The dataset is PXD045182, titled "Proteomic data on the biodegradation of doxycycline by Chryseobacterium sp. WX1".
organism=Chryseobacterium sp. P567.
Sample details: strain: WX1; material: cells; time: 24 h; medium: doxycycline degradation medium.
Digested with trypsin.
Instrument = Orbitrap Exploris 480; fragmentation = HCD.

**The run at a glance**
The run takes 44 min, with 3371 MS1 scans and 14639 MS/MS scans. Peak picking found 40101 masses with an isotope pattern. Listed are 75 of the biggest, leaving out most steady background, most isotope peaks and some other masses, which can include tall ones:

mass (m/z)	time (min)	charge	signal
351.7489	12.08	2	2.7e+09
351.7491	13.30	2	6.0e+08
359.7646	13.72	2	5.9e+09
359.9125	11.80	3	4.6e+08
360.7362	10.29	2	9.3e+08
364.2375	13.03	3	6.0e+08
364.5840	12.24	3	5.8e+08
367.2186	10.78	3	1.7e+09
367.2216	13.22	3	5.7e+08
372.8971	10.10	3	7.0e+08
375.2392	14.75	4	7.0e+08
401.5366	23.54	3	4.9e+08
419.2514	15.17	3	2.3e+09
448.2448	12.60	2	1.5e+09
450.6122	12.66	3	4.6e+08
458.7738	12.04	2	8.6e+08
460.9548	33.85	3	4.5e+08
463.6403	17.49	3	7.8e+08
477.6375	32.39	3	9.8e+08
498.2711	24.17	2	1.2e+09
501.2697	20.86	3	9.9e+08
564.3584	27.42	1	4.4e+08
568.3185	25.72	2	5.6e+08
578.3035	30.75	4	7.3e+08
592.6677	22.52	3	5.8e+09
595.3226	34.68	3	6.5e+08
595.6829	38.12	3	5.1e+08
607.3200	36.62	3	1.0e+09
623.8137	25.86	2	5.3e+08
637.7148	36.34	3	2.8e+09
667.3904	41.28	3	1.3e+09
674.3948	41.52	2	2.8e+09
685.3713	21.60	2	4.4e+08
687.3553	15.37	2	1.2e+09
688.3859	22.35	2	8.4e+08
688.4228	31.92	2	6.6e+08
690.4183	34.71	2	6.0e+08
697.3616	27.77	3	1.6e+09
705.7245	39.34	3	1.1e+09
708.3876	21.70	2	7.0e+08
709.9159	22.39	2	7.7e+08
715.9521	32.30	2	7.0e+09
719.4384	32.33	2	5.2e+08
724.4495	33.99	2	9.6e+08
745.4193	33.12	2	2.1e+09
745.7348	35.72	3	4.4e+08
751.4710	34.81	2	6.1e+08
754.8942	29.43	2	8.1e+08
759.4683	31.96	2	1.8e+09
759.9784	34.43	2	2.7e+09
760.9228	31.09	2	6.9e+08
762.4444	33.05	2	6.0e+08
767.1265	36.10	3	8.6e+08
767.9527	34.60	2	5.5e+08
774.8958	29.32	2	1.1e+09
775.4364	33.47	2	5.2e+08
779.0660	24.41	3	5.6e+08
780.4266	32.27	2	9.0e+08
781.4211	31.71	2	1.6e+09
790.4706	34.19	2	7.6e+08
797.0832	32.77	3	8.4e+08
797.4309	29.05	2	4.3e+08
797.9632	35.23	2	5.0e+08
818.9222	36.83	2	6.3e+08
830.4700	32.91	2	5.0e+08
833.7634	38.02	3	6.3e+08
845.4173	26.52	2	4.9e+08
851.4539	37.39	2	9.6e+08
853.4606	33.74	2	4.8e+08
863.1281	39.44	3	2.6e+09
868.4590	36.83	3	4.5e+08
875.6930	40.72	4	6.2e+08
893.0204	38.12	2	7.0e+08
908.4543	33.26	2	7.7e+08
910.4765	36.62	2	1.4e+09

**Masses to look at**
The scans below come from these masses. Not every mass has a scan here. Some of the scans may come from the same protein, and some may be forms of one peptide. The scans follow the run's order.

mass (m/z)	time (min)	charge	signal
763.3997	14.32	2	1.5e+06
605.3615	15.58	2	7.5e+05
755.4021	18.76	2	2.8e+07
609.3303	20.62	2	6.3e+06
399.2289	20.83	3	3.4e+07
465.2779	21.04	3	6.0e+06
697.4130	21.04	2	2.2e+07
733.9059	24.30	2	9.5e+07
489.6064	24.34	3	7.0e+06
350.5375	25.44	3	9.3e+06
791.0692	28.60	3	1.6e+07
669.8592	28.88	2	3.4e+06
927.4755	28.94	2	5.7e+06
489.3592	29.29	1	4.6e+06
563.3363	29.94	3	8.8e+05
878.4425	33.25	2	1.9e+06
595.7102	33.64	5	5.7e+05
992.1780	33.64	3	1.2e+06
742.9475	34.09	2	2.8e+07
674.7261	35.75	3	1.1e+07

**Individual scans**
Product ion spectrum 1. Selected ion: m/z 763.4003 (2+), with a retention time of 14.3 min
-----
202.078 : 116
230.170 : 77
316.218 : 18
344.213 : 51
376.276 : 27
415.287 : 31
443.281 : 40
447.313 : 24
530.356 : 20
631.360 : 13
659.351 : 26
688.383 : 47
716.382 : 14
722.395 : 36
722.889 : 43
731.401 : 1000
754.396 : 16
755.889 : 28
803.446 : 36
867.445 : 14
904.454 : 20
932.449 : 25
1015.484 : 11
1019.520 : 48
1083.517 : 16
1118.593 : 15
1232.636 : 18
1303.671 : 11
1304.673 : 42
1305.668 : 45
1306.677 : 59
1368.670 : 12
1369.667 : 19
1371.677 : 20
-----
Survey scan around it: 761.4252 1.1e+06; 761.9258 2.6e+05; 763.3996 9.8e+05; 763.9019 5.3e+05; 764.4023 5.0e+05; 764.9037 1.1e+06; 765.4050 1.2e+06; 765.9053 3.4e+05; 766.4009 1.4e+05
Suggested sequence: (tmt)-NVSEGSEM(ox)AK(tmt)
Certainty: good
Not ruled out: none close
Protein: PDZ domain-containing protein (EU348_12490, A0A411DNM0, Chryseobacterium indologenes)
Annotated peaks: 376.276 is y1, 447.313 is y2, 867.445 is y6, 1083.517 is y8, 344.213 is b1, 443.281 is b2, 659.351 is b4, 716.382 is b5, 932.449 is b7, 803.446 is y6-CH4SO, 1019.520 is y8-CH4SO, 1118.593 is y9-CH4SO, 1015.484 is b8-CH4SO, 316.218 is a1, 415.287 is a2, 631.360 is a4, 688.383 is a5, 904.454 is a7, 731.401 is p-CH4SO²⁺, 754.396 is p-H2O²⁺, 230.170 is tag ion

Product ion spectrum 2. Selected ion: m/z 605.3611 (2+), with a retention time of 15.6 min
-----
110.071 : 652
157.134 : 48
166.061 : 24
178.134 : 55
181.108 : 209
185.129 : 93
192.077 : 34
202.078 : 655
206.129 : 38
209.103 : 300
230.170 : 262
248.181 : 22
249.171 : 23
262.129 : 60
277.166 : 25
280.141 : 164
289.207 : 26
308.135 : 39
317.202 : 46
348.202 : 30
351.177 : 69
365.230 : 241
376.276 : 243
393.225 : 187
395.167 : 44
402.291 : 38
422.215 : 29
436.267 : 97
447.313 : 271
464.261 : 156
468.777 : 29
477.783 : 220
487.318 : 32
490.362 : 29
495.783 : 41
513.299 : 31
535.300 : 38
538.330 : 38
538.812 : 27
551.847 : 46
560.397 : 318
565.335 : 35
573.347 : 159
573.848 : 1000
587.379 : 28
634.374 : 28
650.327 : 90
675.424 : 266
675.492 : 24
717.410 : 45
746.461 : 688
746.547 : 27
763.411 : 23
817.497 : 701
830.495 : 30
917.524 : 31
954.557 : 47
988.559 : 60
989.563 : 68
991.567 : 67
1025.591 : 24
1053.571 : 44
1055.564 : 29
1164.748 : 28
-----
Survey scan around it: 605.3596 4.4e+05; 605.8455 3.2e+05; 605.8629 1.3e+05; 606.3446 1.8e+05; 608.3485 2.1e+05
Suggested sequence: LAAHAADLAK(tmt)
Certainty: firm
Not ruled out: none close
Protein: Phosphomethylpyrimidine synthase (thiC, A0A411DNY9, Chryseobacterium indologenes)
Annotated peaks: 376.276 is y1, 447.313 is y2, 560.397 is y3, 675.424 is y4, 746.461 is y5, 817.497 is y6, 954.557 is y7, 477.783 is y7²⁺, 1025.591 is y8, 513.299 is y8²⁺, 185.129 is b2, 393.225 is b4, 464.261 is b5, 535.300 is b6, 650.327 is b7, 763.411 is b8, 468.777 is y7-H2O²⁺, 157.134 is a2, 365.230 is a4, 436.267 is a5, 181.108 is int(AH-CO), 209.103 is int(AH), 280.141 is int(AAH), 351.177 is int(AAHA), 395.167 is int(HAAD), 110.071 is imm H, 230.170 is tag ion

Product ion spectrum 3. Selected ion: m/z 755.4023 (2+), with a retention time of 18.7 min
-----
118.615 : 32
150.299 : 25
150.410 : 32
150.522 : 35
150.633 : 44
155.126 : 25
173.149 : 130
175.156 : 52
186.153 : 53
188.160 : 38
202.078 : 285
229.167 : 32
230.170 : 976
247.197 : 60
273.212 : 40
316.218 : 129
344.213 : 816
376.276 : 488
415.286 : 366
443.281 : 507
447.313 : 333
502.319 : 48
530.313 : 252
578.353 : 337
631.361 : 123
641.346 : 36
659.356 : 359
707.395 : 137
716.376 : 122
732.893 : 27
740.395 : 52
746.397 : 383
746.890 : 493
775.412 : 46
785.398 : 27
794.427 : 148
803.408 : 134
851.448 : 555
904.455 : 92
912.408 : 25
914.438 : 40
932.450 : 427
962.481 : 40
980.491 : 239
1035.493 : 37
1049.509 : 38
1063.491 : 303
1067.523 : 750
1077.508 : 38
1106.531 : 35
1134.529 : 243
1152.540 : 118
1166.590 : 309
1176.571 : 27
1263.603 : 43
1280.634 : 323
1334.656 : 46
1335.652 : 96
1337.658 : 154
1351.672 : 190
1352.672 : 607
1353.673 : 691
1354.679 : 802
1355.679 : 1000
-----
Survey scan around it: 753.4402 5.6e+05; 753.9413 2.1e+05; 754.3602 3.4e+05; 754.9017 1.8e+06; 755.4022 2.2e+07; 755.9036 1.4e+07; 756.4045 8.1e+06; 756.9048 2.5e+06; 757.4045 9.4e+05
Compared with scan 1, the neutral mass is about 16.00 Da lighter. Shared peaks include that scan's b1, b2, b4, b5, b7, y1 and y2. Shifted by that mass: that scan's y6 to 851.448, y8 to 1067.523.
Suggested sequence: (tmt)-NVSEGSEMAK(tmt)
Certainty: firm
Not ruled out: none close
Protein: PDZ domain-containing protein (EU348_12490, A0A411DNM0, Chryseobacterium indologenes)
Annotated peaks: 376.276 is y1, 447.313 is y2, 578.353 is y3, 707.395 is y4, 794.427 is y5, 851.448 is y6, 980.491 is y7, 1067.523 is y8, 1166.590 is y9, 344.213 is b1, 443.281 is b2, 530.313 is b3, 659.356 is b4, 716.376 is b5, 803.408 is b6, 932.450 is b7, 1063.491 is b8, 1134.529 is b9, 962.481 is y7-H2O, 1049.509 is y8-H2O, 641.346 is b4-H2O, 785.398 is b6-H2O, 914.438 is b7-H2O, 316.218 is a1, 415.286 is a2, 502.319 is a3, 631.361 is a4, 775.412 is a6, 904.455 is a7, 1035.493 is a8, 1106.531 is a9, 746.397 is p-H2O²⁺, 746.890 is p-NH3²⁺, 230.170 is tag ion

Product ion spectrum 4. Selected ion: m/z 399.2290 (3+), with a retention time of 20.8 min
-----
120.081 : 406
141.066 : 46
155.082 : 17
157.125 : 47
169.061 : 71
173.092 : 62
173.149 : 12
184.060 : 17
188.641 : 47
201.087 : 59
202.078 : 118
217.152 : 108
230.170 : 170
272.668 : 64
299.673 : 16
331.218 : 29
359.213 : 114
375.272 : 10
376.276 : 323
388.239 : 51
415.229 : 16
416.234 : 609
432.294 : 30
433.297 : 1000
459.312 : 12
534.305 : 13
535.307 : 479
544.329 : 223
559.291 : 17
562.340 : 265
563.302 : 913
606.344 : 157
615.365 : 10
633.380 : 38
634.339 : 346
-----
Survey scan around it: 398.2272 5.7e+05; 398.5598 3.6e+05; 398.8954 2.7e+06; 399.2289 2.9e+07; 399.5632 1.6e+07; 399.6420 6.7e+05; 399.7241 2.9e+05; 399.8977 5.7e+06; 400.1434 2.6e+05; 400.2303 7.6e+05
Suggested sequence: (tmt)-EGFAEGK(tmt)
Certainty: good
Not ruled out: none close
Protein: Malate dehydrogenase (EG352_09885, A0A1Z3W3L9, Chryseobacterium indologenes)
Annotated peaks: 376.276 is y1, 188.641 is y1²⁺, 433.297 is y2, 217.152 is y2²⁺, 562.340 is y3, 633.380 is y4, 359.213 is b1, 416.234 is b2, 563.302 is b3, 634.339 is b4, 544.329 is y3-H2O, 272.668 is y3-H2O²⁺, 615.365 is y4-H2O, 331.218 is a1, 388.239 is a2, 535.307 is a3, 606.344 is a4, 173.092 is int(AE-CO), 201.087 is int(AE), 120.081 is imm F, 230.170 is tag ion

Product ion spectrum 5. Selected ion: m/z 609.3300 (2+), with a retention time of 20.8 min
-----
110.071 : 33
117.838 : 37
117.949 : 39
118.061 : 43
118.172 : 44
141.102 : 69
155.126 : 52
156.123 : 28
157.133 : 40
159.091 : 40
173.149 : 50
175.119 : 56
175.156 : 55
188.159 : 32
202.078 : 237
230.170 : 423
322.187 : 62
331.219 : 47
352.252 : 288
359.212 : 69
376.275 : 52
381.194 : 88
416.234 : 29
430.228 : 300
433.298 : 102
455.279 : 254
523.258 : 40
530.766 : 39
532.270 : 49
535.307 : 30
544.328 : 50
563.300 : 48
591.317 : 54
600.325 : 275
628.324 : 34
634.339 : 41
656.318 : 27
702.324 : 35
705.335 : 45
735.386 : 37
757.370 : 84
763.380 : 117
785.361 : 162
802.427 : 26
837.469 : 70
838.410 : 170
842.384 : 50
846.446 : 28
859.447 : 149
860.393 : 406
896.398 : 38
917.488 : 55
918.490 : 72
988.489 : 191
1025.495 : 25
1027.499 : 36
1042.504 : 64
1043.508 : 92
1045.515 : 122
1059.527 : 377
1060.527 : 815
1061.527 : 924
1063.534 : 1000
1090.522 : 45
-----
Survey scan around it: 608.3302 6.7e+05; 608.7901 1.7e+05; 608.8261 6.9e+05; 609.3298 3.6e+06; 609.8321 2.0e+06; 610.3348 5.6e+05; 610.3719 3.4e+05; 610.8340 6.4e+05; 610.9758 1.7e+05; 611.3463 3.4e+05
Compared with scan 4, the neutral mass is about 21.98 Da heavier. The peaks in common include scan 4's b1, b2, b3, b4, y1 and y2.
Suggested sequence: (tmt)-EGFAEGK(tmt) and a sodium ion in place of a proton (+21.982 Da), position not fixed by the fragments
Certainty: good
Not ruled out: none close
Protein: Malate dehydrogenase (EG352_09885, A0A1Z3W3L9, Chryseobacterium indologenes)
Annotated peaks: 376.275 is y1, 433.298 is y2, 802.427 is y5, 859.447 is y6, 430.228 is y6²⁺, 359.212 is b1, 416.234 is b2, 563.300 is b3, 634.339 is b4, 785.361 is b5, 842.384 is b6, 331.219 is a1, 535.307 is a3, 757.370 is a5, 600.325 is p-H2O²⁺, 230.170 is tag ion

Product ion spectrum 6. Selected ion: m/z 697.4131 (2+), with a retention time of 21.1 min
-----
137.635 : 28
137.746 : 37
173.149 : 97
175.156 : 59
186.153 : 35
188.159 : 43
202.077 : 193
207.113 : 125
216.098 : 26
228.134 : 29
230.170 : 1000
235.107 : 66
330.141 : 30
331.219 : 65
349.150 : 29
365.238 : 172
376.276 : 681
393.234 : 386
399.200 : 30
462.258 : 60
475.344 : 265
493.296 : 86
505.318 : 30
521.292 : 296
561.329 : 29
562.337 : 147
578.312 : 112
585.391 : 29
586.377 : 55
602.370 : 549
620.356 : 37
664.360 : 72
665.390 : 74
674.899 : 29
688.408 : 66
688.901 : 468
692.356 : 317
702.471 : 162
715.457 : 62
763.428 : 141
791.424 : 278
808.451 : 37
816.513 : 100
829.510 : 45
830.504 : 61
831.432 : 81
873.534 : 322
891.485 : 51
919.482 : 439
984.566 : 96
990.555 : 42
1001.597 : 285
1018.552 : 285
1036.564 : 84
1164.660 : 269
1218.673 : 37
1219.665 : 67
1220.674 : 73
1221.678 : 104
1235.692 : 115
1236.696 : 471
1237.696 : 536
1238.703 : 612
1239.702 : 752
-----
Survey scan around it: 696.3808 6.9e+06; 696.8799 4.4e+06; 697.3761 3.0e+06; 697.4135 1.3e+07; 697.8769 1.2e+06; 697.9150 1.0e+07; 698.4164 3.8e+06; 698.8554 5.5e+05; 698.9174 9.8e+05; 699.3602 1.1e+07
Suggested sequence: (tmt)-YQGNVQVK(tmt)
Certainty: firm
Not ruled out: none close
Protein: PDZ domain-containing protein (EU348_12490, A0A411DNM0, Chryseobacterium indologenes)
Annotated peaks: 376.276 is y1, 475.344 is y2, 702.471 is y4, 816.513 is y5, 873.534 is y6, 1001.597 is y7, 393.234 is b1, 521.292 is b2, 578.312 is b3, 692.356 is b4, 791.424 is b5, 919.482 is b6, 1018.552 is b7, 585.391 is y3-H2O, 586.377 is y3-NH3, 984.566 is y7-NH3, 365.238 is a1, 493.296 is a2, 664.360 is a4, 763.428 is a5, 891.485 is a6, 990.555 is a7, 688.408 is p-H2O²⁺, 688.901 is p-NH3²⁺, 228.134 is int(VQ), 399.200 is int(QGNV), 230.170 is tag ion

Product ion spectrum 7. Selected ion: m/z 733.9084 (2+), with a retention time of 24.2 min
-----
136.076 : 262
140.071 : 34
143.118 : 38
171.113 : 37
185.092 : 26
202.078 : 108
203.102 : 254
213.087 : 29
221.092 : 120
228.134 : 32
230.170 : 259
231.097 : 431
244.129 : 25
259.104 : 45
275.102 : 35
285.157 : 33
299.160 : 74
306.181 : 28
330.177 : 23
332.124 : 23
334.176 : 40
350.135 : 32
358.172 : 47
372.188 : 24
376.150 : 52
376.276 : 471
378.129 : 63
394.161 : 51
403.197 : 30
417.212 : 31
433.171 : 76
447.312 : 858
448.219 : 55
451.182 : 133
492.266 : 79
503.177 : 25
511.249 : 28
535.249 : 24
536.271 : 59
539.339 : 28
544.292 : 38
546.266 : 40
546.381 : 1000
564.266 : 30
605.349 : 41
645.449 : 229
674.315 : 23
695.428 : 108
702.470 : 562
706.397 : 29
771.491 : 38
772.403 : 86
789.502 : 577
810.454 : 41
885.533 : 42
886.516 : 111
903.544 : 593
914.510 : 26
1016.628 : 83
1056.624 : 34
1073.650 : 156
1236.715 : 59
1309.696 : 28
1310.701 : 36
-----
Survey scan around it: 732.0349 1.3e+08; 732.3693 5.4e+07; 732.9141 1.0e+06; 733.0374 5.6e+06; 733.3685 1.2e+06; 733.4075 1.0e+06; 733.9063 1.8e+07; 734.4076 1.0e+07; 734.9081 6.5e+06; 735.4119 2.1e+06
Suggested sequence: TEYGLNSGVVAK(tmt)
Certainty: firm
Not ruled out: none close
Protein: PDZ domain-containing protein (EU348_12490, A0A411DNM0, Chryseobacterium indologenes)
Annotated peaks: 376.276 is y1, 447.312 is y2, 546.381 is y3, 645.449 is y4, 702.470 is y5, 789.502 is y6, 903.544 is y7, 1016.628 is y8, 1073.650 is y9, 1236.715 is y10, 231.097 is b2, 394.161 is b3, 451.182 is b4, 564.266 is b5, 771.491 is y6-H2O, 885.533 is y7-H2O, 886.516 is y7-NH3, 1056.624 is y9-NH3, 213.087 is b2-H2O, 376.150 is b3-H2O, 433.171 is b4-H2O, 203.102 is a2, 536.271 is a5, 143.118 is int(GL-CO), 171.113 is int(GL), 221.092 is int(YG), 228.134 is int(LN), 244.129 is int(SGV), 259.104 is int(NSG), 285.157 is int(GLN), 332.124 is int(EYG-H2O), 334.176 is int(YGL), 350.135 is int(EYG), 358.172 is int(NSGV), 372.188 is int(GLNS), 448.219 is int(YGLN), 136.076 is imm Y, 230.170 is tag ion

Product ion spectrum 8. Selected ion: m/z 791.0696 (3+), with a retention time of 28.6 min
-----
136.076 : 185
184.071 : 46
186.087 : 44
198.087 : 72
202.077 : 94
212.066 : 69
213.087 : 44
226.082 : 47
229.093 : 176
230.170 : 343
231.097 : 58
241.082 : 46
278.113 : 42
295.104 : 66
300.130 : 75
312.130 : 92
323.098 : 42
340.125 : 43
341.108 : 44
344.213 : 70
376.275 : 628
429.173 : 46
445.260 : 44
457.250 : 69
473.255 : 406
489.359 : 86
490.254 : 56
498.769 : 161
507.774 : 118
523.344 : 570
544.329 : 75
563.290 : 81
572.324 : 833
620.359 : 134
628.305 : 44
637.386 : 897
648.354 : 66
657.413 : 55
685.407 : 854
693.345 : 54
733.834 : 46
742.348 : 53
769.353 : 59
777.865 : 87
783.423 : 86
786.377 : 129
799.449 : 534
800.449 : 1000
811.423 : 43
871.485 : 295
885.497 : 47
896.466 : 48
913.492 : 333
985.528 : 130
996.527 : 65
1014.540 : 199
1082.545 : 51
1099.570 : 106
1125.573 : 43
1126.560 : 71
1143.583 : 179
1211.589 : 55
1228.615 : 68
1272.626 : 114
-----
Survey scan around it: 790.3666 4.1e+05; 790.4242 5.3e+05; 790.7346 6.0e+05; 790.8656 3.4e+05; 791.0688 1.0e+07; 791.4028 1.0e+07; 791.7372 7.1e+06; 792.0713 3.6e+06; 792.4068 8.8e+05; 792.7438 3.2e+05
Suggested sequence: (tmt)-NEVINNTEENNAYNFK(tmt)
Certainty: firm
Not ruled out: none close
Protein: Uncharacterized protein (EU348_16545, A0A411DQR7, Chryseobacterium indologenes)
Annotated peaks: 376.275 is y1, 523.344 is y2, 637.386 is y3, 800.449 is y4, 871.485 is y5, 985.528 is y6, 1099.570 is y7, 1228.615 is y8, 344.213 is b1, 473.255 is b2, 572.324 is b3, 685.407 is b4, 799.449 is b5, 913.492 is b6, 1014.540 is b7, 1143.583 is b8, 1272.626 is b9, 620.359 is y3-NH3, 783.423 is y4-NH3, 1082.545 is y7-NH3, 1211.589 is y8-NH3, 777.865 is y11-H2O²⁺, 896.466 is b6-NH3, 996.527 is b7-H2O, 1125.573 is b8-H2O, 1126.560 is b8-NH3, 445.260 is a2, 544.329 is a3, 657.413 is a4, 885.497 is a6, 186.087 is int(NA), 213.087 is int(TE-H2O), 229.093 is int(NN), 231.097 is int(TE), 278.113 is int(YN), 300.130 is int(NNA), 429.173 is int(ENNA), 136.076 is imm Y, 230.170 is tag ion

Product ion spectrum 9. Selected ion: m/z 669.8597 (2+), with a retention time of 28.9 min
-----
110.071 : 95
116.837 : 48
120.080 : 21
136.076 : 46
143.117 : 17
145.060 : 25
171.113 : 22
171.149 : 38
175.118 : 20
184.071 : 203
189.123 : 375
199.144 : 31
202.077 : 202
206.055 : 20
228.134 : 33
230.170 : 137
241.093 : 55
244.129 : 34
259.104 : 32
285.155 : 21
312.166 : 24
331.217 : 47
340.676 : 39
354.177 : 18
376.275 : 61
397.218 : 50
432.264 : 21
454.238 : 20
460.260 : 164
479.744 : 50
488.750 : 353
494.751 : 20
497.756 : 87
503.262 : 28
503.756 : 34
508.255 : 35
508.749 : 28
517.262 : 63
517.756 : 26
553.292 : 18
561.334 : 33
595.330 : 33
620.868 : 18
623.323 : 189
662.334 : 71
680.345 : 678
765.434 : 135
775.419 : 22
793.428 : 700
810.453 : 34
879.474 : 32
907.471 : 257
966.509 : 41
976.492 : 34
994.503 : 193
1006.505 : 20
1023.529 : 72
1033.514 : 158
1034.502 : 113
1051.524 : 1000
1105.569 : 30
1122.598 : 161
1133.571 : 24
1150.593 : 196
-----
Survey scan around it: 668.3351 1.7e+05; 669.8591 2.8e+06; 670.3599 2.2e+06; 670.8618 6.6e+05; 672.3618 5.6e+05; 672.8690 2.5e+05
Suggested sequence: (tmt)-TEYGLNSGVVA
Certainty: firm
Not ruled out: none close
Protein: PDZ domain-containing protein (EU348_12490, A0A411DNM0, Chryseobacterium indologenes)
Annotated peaks: 189.123 is y2, 331.217 is b1, 460.260 is b2, 623.323 is b3, 680.345 is b4, 793.428 is b5, 907.471 is b6, 994.503 is b7, 1051.524 is b8, 1150.593 is b9, 171.113 is y2-H2O, 662.334 is b4-H2O, 775.419 is b5-H2O, 976.492 is b7-H2O, 1033.514 is b8-H2O, 1034.502 is b8-NH3, 1133.571 is b9-NH3, 432.264 is a2, 595.330 is a3, 765.434 is a5, 879.474 is a6, 966.509 is a7, 1023.529 is a8, 1122.598 is a9, 145.060 is int(SG), 171.149 is int(VV-CO), 199.144 is int(VV), 228.134 is int(LN), 241.093 is int(NSG-H2O), 244.129 is int(SGV), 259.104 is int(NSG), 285.155 is int(GLN), 136.076 is imm Y, 230.170 is tag ion

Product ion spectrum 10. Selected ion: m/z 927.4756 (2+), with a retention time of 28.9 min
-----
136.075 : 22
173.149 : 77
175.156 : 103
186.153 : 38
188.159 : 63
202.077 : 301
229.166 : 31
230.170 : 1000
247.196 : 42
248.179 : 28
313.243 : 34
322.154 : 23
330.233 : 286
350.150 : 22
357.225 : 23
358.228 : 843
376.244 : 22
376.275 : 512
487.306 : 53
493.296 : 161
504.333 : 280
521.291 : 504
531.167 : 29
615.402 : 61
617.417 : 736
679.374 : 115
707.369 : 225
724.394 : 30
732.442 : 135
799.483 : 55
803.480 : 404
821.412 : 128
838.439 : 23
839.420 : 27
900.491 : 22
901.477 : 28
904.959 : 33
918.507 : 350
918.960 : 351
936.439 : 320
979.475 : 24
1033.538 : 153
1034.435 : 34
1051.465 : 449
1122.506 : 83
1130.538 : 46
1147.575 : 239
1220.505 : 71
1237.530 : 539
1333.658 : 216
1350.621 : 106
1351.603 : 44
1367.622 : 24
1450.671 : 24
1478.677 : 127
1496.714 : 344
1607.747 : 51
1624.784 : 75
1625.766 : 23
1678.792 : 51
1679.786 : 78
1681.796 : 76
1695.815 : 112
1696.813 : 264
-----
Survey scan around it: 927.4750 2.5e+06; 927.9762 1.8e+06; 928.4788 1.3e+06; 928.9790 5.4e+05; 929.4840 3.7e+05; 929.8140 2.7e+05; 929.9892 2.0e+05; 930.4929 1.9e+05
Suggested sequence: (tmt)-QYWNDDADLQK(tmt)
Certainty: firm
Not ruled out: none close
Protein: 3-hydroxy-3-methylglutaryl coenzyme A reductase (EU348_06450, A0A411DKI6, Chryseobacterium indologenes)
Annotated peaks: 376.275 is y1, 504.333 is y2, 617.417 is y3, 732.442 is y4, 803.480 is y5, 918.507 is y6, 1033.538 is y7, 1147.575 is y8, 1333.658 is y9, 1496.714 is y10, 358.228 is b1, 521.291 is b2, 707.369 is b3, 821.412 is b4, 936.439 is b5, 1051.465 is b6, 1122.506 is b7, 1237.530 is b8, 1350.621 is b9, 1478.677 is b10, 487.306 is y2-NH3, 900.491 is y6-H2O, 901.477 is y6-NH3, 1034.435 is b6-NH3, 1220.505 is b8-NH3, 330.233 is a1, 493.296 is a2, 679.374 is a3, 1450.671 is a10, 918.960 is p-NH3²⁺, 322.154 is int(YW-CO), 350.150 is int(YW), 136.075 is imm Y, 230.170 is tag ion

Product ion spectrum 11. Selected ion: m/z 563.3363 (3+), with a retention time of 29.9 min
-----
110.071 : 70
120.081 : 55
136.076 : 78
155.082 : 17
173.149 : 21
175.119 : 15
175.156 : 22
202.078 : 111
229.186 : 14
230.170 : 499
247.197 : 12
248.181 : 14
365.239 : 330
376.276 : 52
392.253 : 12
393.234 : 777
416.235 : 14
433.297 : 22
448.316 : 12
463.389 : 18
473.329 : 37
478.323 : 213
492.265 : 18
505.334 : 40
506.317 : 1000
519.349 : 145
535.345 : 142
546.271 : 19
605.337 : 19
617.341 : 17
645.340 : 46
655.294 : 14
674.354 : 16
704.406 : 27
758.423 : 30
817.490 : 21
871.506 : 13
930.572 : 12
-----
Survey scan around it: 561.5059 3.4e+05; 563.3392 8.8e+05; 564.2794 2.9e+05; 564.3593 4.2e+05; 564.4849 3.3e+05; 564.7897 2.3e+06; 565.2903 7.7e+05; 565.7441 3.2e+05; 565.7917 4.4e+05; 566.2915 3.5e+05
Suggested sequence: unassigned

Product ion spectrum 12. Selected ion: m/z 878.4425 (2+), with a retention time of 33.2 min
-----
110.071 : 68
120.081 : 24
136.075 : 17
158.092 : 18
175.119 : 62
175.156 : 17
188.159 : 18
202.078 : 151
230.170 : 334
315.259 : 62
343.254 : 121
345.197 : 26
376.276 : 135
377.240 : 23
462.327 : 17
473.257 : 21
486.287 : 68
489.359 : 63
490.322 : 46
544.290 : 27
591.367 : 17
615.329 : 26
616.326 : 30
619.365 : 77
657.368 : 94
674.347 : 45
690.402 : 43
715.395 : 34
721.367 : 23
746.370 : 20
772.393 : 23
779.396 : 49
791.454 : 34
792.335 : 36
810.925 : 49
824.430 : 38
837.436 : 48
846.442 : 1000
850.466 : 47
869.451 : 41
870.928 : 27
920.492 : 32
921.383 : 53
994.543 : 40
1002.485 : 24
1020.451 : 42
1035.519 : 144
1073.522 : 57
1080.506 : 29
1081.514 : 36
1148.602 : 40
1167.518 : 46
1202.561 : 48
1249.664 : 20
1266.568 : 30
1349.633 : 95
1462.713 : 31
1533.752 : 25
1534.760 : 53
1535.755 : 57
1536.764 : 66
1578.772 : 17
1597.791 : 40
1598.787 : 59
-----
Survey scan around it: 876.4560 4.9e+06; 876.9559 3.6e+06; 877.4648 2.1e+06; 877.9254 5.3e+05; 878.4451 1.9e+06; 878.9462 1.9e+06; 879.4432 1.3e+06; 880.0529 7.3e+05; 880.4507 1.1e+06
Suggested sequence: (tmt)-LFEATEDITANM(ox)R
Certainty: firm
Not ruled out: none close
Protein: 3-hydroxy-3-methylglutaryl coenzyme A reductase (EU348_06450, A0A411DKI6, Chryseobacterium indologenes)
Annotated peaks: 175.119 is y1, 721.367 is y6, 1266.568 is y11, 343.254 is b1, 490.322 is b2, 619.365 is b3, 690.402 is b4, 791.454 is b5, 920.492 is b6, 1035.519 is b7, 1148.602 is b8, 158.092 is y1-NH3, 657.368 is y6-CH4SO, 772.393 is y7-CH4SO, 1002.485 is y9-CH4SO, 1073.522 is y10-CH4SO, 1202.561 is y11-CH4SO, 1349.633 is y12-CH4SO, 315.259 is a1, 462.327 is a2, 591.367 is a3, 846.442 is p-CH4SO²⁺, 120.081 is imm F, 230.170 is tag ion

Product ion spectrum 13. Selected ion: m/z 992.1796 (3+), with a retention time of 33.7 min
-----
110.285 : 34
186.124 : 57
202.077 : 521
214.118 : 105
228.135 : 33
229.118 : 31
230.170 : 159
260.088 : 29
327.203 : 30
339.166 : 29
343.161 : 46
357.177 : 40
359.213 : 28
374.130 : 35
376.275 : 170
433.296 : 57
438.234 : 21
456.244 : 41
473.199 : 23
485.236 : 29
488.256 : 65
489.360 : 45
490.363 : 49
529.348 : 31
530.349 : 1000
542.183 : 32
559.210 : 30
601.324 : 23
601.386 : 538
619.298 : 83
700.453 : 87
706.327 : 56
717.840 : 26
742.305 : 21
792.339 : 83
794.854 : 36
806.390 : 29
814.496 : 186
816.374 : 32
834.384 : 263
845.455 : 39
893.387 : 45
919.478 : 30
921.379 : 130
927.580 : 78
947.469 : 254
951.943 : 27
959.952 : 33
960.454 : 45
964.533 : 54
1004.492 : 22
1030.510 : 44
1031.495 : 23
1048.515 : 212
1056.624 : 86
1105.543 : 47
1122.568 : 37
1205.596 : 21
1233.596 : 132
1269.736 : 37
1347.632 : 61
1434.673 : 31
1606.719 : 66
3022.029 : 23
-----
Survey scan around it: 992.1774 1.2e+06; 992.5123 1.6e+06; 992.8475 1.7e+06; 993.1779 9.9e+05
Suggested sequence: (tmt)-EEMSQLTGQNSGDVNVEINVAPGK(tmt)
Certainty: firm
Not ruled out: none close
Protein: Keratin, type I cytoskeletal 9 (KRT9, P35527, Homo sapiens) (or a close relative), a common contaminant
Annotated peaks: 376.275 is y1, 433.296 is y2, 530.349 is y3, 601.386 is y4, 700.453 is y5, 814.496 is y6, 927.580 is y7, 1056.624 is y8, 1269.736 is y10, 359.213 is b1, 488.256 is b2, 619.298 is b3, 706.327 is b4, 834.384 is b5, 947.469 is b6, 1048.515 is b7, 1105.543 is b8, 1233.596 is b9, 1347.632 is b10, 1434.673 is b11, 1606.719 is b13, 816.374 is b5-H2O, 1030.510 is b7-H2O, 1031.495 is b7-NH3, 806.390 is a5, 919.478 is a6, 1205.596 is a9, 186.124 is int(VN-CO), 214.118 is int(VN), 228.135 is int(IN), 229.118 is int(VE), 260.088 is int(SGD), 327.203 is int(INV), 339.166 is int(EIN-H2O), 343.161 is int(NVE), 357.177 is int(EIN), 374.130 is int(NSGD), 456.244 is int(NVEI), 230.170 is tag ion

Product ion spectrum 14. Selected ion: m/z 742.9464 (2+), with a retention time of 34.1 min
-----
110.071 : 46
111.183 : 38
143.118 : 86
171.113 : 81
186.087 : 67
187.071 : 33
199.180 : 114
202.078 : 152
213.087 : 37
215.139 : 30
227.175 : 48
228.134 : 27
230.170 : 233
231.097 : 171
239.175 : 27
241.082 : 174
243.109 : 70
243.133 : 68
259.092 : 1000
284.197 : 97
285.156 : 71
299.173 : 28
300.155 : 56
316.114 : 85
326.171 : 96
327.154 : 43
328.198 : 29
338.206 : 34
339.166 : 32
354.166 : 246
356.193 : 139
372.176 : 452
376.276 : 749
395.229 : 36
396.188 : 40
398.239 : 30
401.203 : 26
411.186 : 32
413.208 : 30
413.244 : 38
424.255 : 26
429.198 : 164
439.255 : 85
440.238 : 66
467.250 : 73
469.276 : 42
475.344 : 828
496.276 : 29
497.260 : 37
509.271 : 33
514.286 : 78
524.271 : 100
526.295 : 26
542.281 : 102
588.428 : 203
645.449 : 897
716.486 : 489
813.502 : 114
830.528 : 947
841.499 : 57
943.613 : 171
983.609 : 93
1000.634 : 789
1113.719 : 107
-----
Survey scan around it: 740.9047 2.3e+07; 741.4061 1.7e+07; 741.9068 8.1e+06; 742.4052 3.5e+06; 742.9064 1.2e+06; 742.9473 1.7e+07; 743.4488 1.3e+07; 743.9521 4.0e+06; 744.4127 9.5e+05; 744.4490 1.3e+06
Suggested sequence: EELIGINAGIVK(tmt)
Certainty: firm
Not ruled out: none close
Protein: Malate dehydrogenase (EG352_09885, A0A1Z3W3L9, Chryseobacterium indologenes)
Annotated peaks: 376.276 is y1, 475.344 is y2, 588.428 is y3, 645.449 is y4, 716.486 is y5, 830.528 is y6, 943.613 is y7, 1000.634 is y8, 1113.719 is y9, 259.092 is b2, 372.176 is b3, 542.281 is b5, 813.502 is y6-NH3, 983.609 is y8-NH3, 241.082 is b2-H2O, 354.166 is b3-H2O, 467.250 is b4-H2O, 524.271 is b5-H2O, 231.097 is a2, 514.286 is a5, 143.118 is int(IG-CO), 171.113 is int(IG), 186.087 is int(NA), 199.180 is int(LI-CO), 215.139 is int(EL-CO), 227.175 is int(LI), 228.134 is int(IN), 243.109 is int(NAG), 243.133 is int(EL), 284.197 is int(LIG), 285.156 is int(GIN), 299.173 is int(INA), 356.193 is int(GINA), 398.239 is int(IGIN), 230.170 is tag ion

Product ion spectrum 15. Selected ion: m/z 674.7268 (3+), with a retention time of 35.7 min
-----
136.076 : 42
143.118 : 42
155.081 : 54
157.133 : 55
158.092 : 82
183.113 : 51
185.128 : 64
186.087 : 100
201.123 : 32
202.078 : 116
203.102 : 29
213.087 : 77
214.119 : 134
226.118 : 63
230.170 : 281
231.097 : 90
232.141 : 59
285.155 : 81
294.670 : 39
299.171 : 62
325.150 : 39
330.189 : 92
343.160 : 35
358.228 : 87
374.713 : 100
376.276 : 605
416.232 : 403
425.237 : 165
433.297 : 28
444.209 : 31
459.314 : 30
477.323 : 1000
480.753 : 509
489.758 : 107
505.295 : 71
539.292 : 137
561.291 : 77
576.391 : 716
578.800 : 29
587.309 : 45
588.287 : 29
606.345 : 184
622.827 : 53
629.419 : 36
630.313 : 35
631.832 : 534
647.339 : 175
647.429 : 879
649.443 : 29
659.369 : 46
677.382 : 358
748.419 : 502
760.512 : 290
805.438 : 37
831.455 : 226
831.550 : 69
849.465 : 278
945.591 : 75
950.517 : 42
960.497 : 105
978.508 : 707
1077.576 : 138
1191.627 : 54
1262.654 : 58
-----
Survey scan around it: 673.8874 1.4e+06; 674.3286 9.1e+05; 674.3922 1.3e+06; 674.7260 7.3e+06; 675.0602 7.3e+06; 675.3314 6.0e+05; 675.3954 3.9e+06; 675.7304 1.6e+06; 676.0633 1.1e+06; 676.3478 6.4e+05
Suggested sequence: (tmt)-QFTAATEVNALAVTK(tmt)
Certainty: firm
Not ruled out: none close
Protein: Signal recognition particle receptor FtsY (ftsY, A0A1N7LSQ4, Chryseobacterium gambrini)
Annotated peaks: 376.276 is y1, 477.323 is y2, 576.391 is y3, 647.429 is y4, 760.512 is y5, 831.550 is y6, 945.591 is y7, 358.228 is b1, 505.295 is b2, 606.345 is b3, 677.382 is b4, 748.419 is b5, 849.465 is b6, 978.508 is b7, 1077.576 is b8, 1191.627 is b9, 1262.654 is b10, 459.314 is y2-H2O, 629.419 is y4-H2O, 659.369 is b4-H2O, 831.455 is b6-H2O, 960.497 is b7-H2O, 950.517 is a7, 157.133 is int(AL-CO), 158.092 is int(NA-CO), 183.113 is int(VT-H2O), 185.128 is int(AL), 186.087 is int(NA), 201.123 is int(VT), 203.102 is int(TE-CO), 213.087 is int(TE-H2O), 214.119 is int(VN), 231.097 is int(TE), 285.155 is int(VNA), 299.171 is int(NAL), 325.150 is int(EVN-H2O), 343.160 is int(EVN), 444.209 is int(TEVN), 230.170 is tag ion

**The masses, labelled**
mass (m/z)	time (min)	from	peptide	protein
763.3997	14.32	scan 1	(tmt)-NVSEGSEM(ox)AK(tmt)	PDZ domain-containing protein (A0A411DNM0)
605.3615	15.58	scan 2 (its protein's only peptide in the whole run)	LAAHAADLAK(tmt)	thiC (rests on one peptide)
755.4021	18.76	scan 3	(tmt)-NVSEGSEMAK(tmt)	PDZ domain-containing protein (A0A411DNM0)
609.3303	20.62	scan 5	(tmt)-EGFAEGK(tmt) + a sodium ion in place of a proton (+21.982 Da) (site open)	Malate dehydrogenase (A0A1Z3W3L9)
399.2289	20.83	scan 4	(tmt)-EGFAEGK(tmt)	Malate dehydrogenase (A0A1Z3W3L9)
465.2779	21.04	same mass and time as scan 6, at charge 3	(tmt)-YQGNVQVK(tmt)	PDZ domain-containing protein (A0A411DNM0)
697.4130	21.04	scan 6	(tmt)-YQGNVQVK(tmt)	PDZ domain-containing protein (A0A411DNM0)
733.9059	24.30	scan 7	TEYGLNSGVVAK(tmt)	PDZ domain-containing protein (A0A411DNM0)
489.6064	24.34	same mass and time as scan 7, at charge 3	TEYGLNSGVVAK(tmt)	PDZ domain-containing protein (A0A411DNM0)
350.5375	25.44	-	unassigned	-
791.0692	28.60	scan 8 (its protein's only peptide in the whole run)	(tmt)-NEVINNTEENNAYNFK(tmt)	Uncharacterized protein (A0A411DQR7) (rests on one peptide)
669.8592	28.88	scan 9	(tmt)-TEYGLNSGVVA	PDZ domain-containing protein (A0A411DNM0)
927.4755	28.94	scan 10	(tmt)-QYWNDDADLQK(tmt)	3-hydroxy-3-methylglutaryl coenzyme A reductase (A0A411DKI6)
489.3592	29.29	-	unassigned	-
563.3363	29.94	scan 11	unassigned	-
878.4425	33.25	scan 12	(tmt)-LFEATEDITANM(ox)R	3-hydroxy-3-methylglutaryl coenzyme A reductase (A0A411DKI6)
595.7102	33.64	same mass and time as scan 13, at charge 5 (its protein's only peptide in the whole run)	(tmt)-EEMSQLTGQNSGDVNVEINVAPGK(tmt)	KRT9 of Homo sapiens (or a close relative), a contaminant (rests on one peptide)
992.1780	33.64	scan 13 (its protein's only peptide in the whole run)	(tmt)-EEMSQLTGQNSGDVNVEINVAPGK(tmt)	KRT9 of Homo sapiens (or a close relative), a contaminant (rests on one peptide)
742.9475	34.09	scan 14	EELIGINAGIVK(tmt)	Malate dehydrogenase (A0A1Z3W3L9)
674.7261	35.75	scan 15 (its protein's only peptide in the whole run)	(tmt)-QFTAATEVNALAVTK(tmt)	ftsY (rests on one peptide)

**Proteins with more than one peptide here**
- Scans 1, 3, 6, 7 and 9: 4 peptides of PDZ domain-containing protein (EU348_12490, A0A411DNM0, Chryseobacterium indologenes). These scans cover residues 434-455 and 485-492 of its 508 residues.
- Scans 4, 5 and 14: 2 peptides of Malate dehydrogenase (EG352_09885, A0A1Z3W3L9, Chryseobacterium indologenes). These scans cover residues 35-41 and 89-100 of its 308 residues.
- Scans 10 and 12: 2 peptides of 3-hydroxy-3-methylglutaryl coenzyme A reductase (EU348_06450, A0A411DKI6, Chryseobacterium indologenes). These scans cover residues 38-48 and 142-154 of its 442 residues.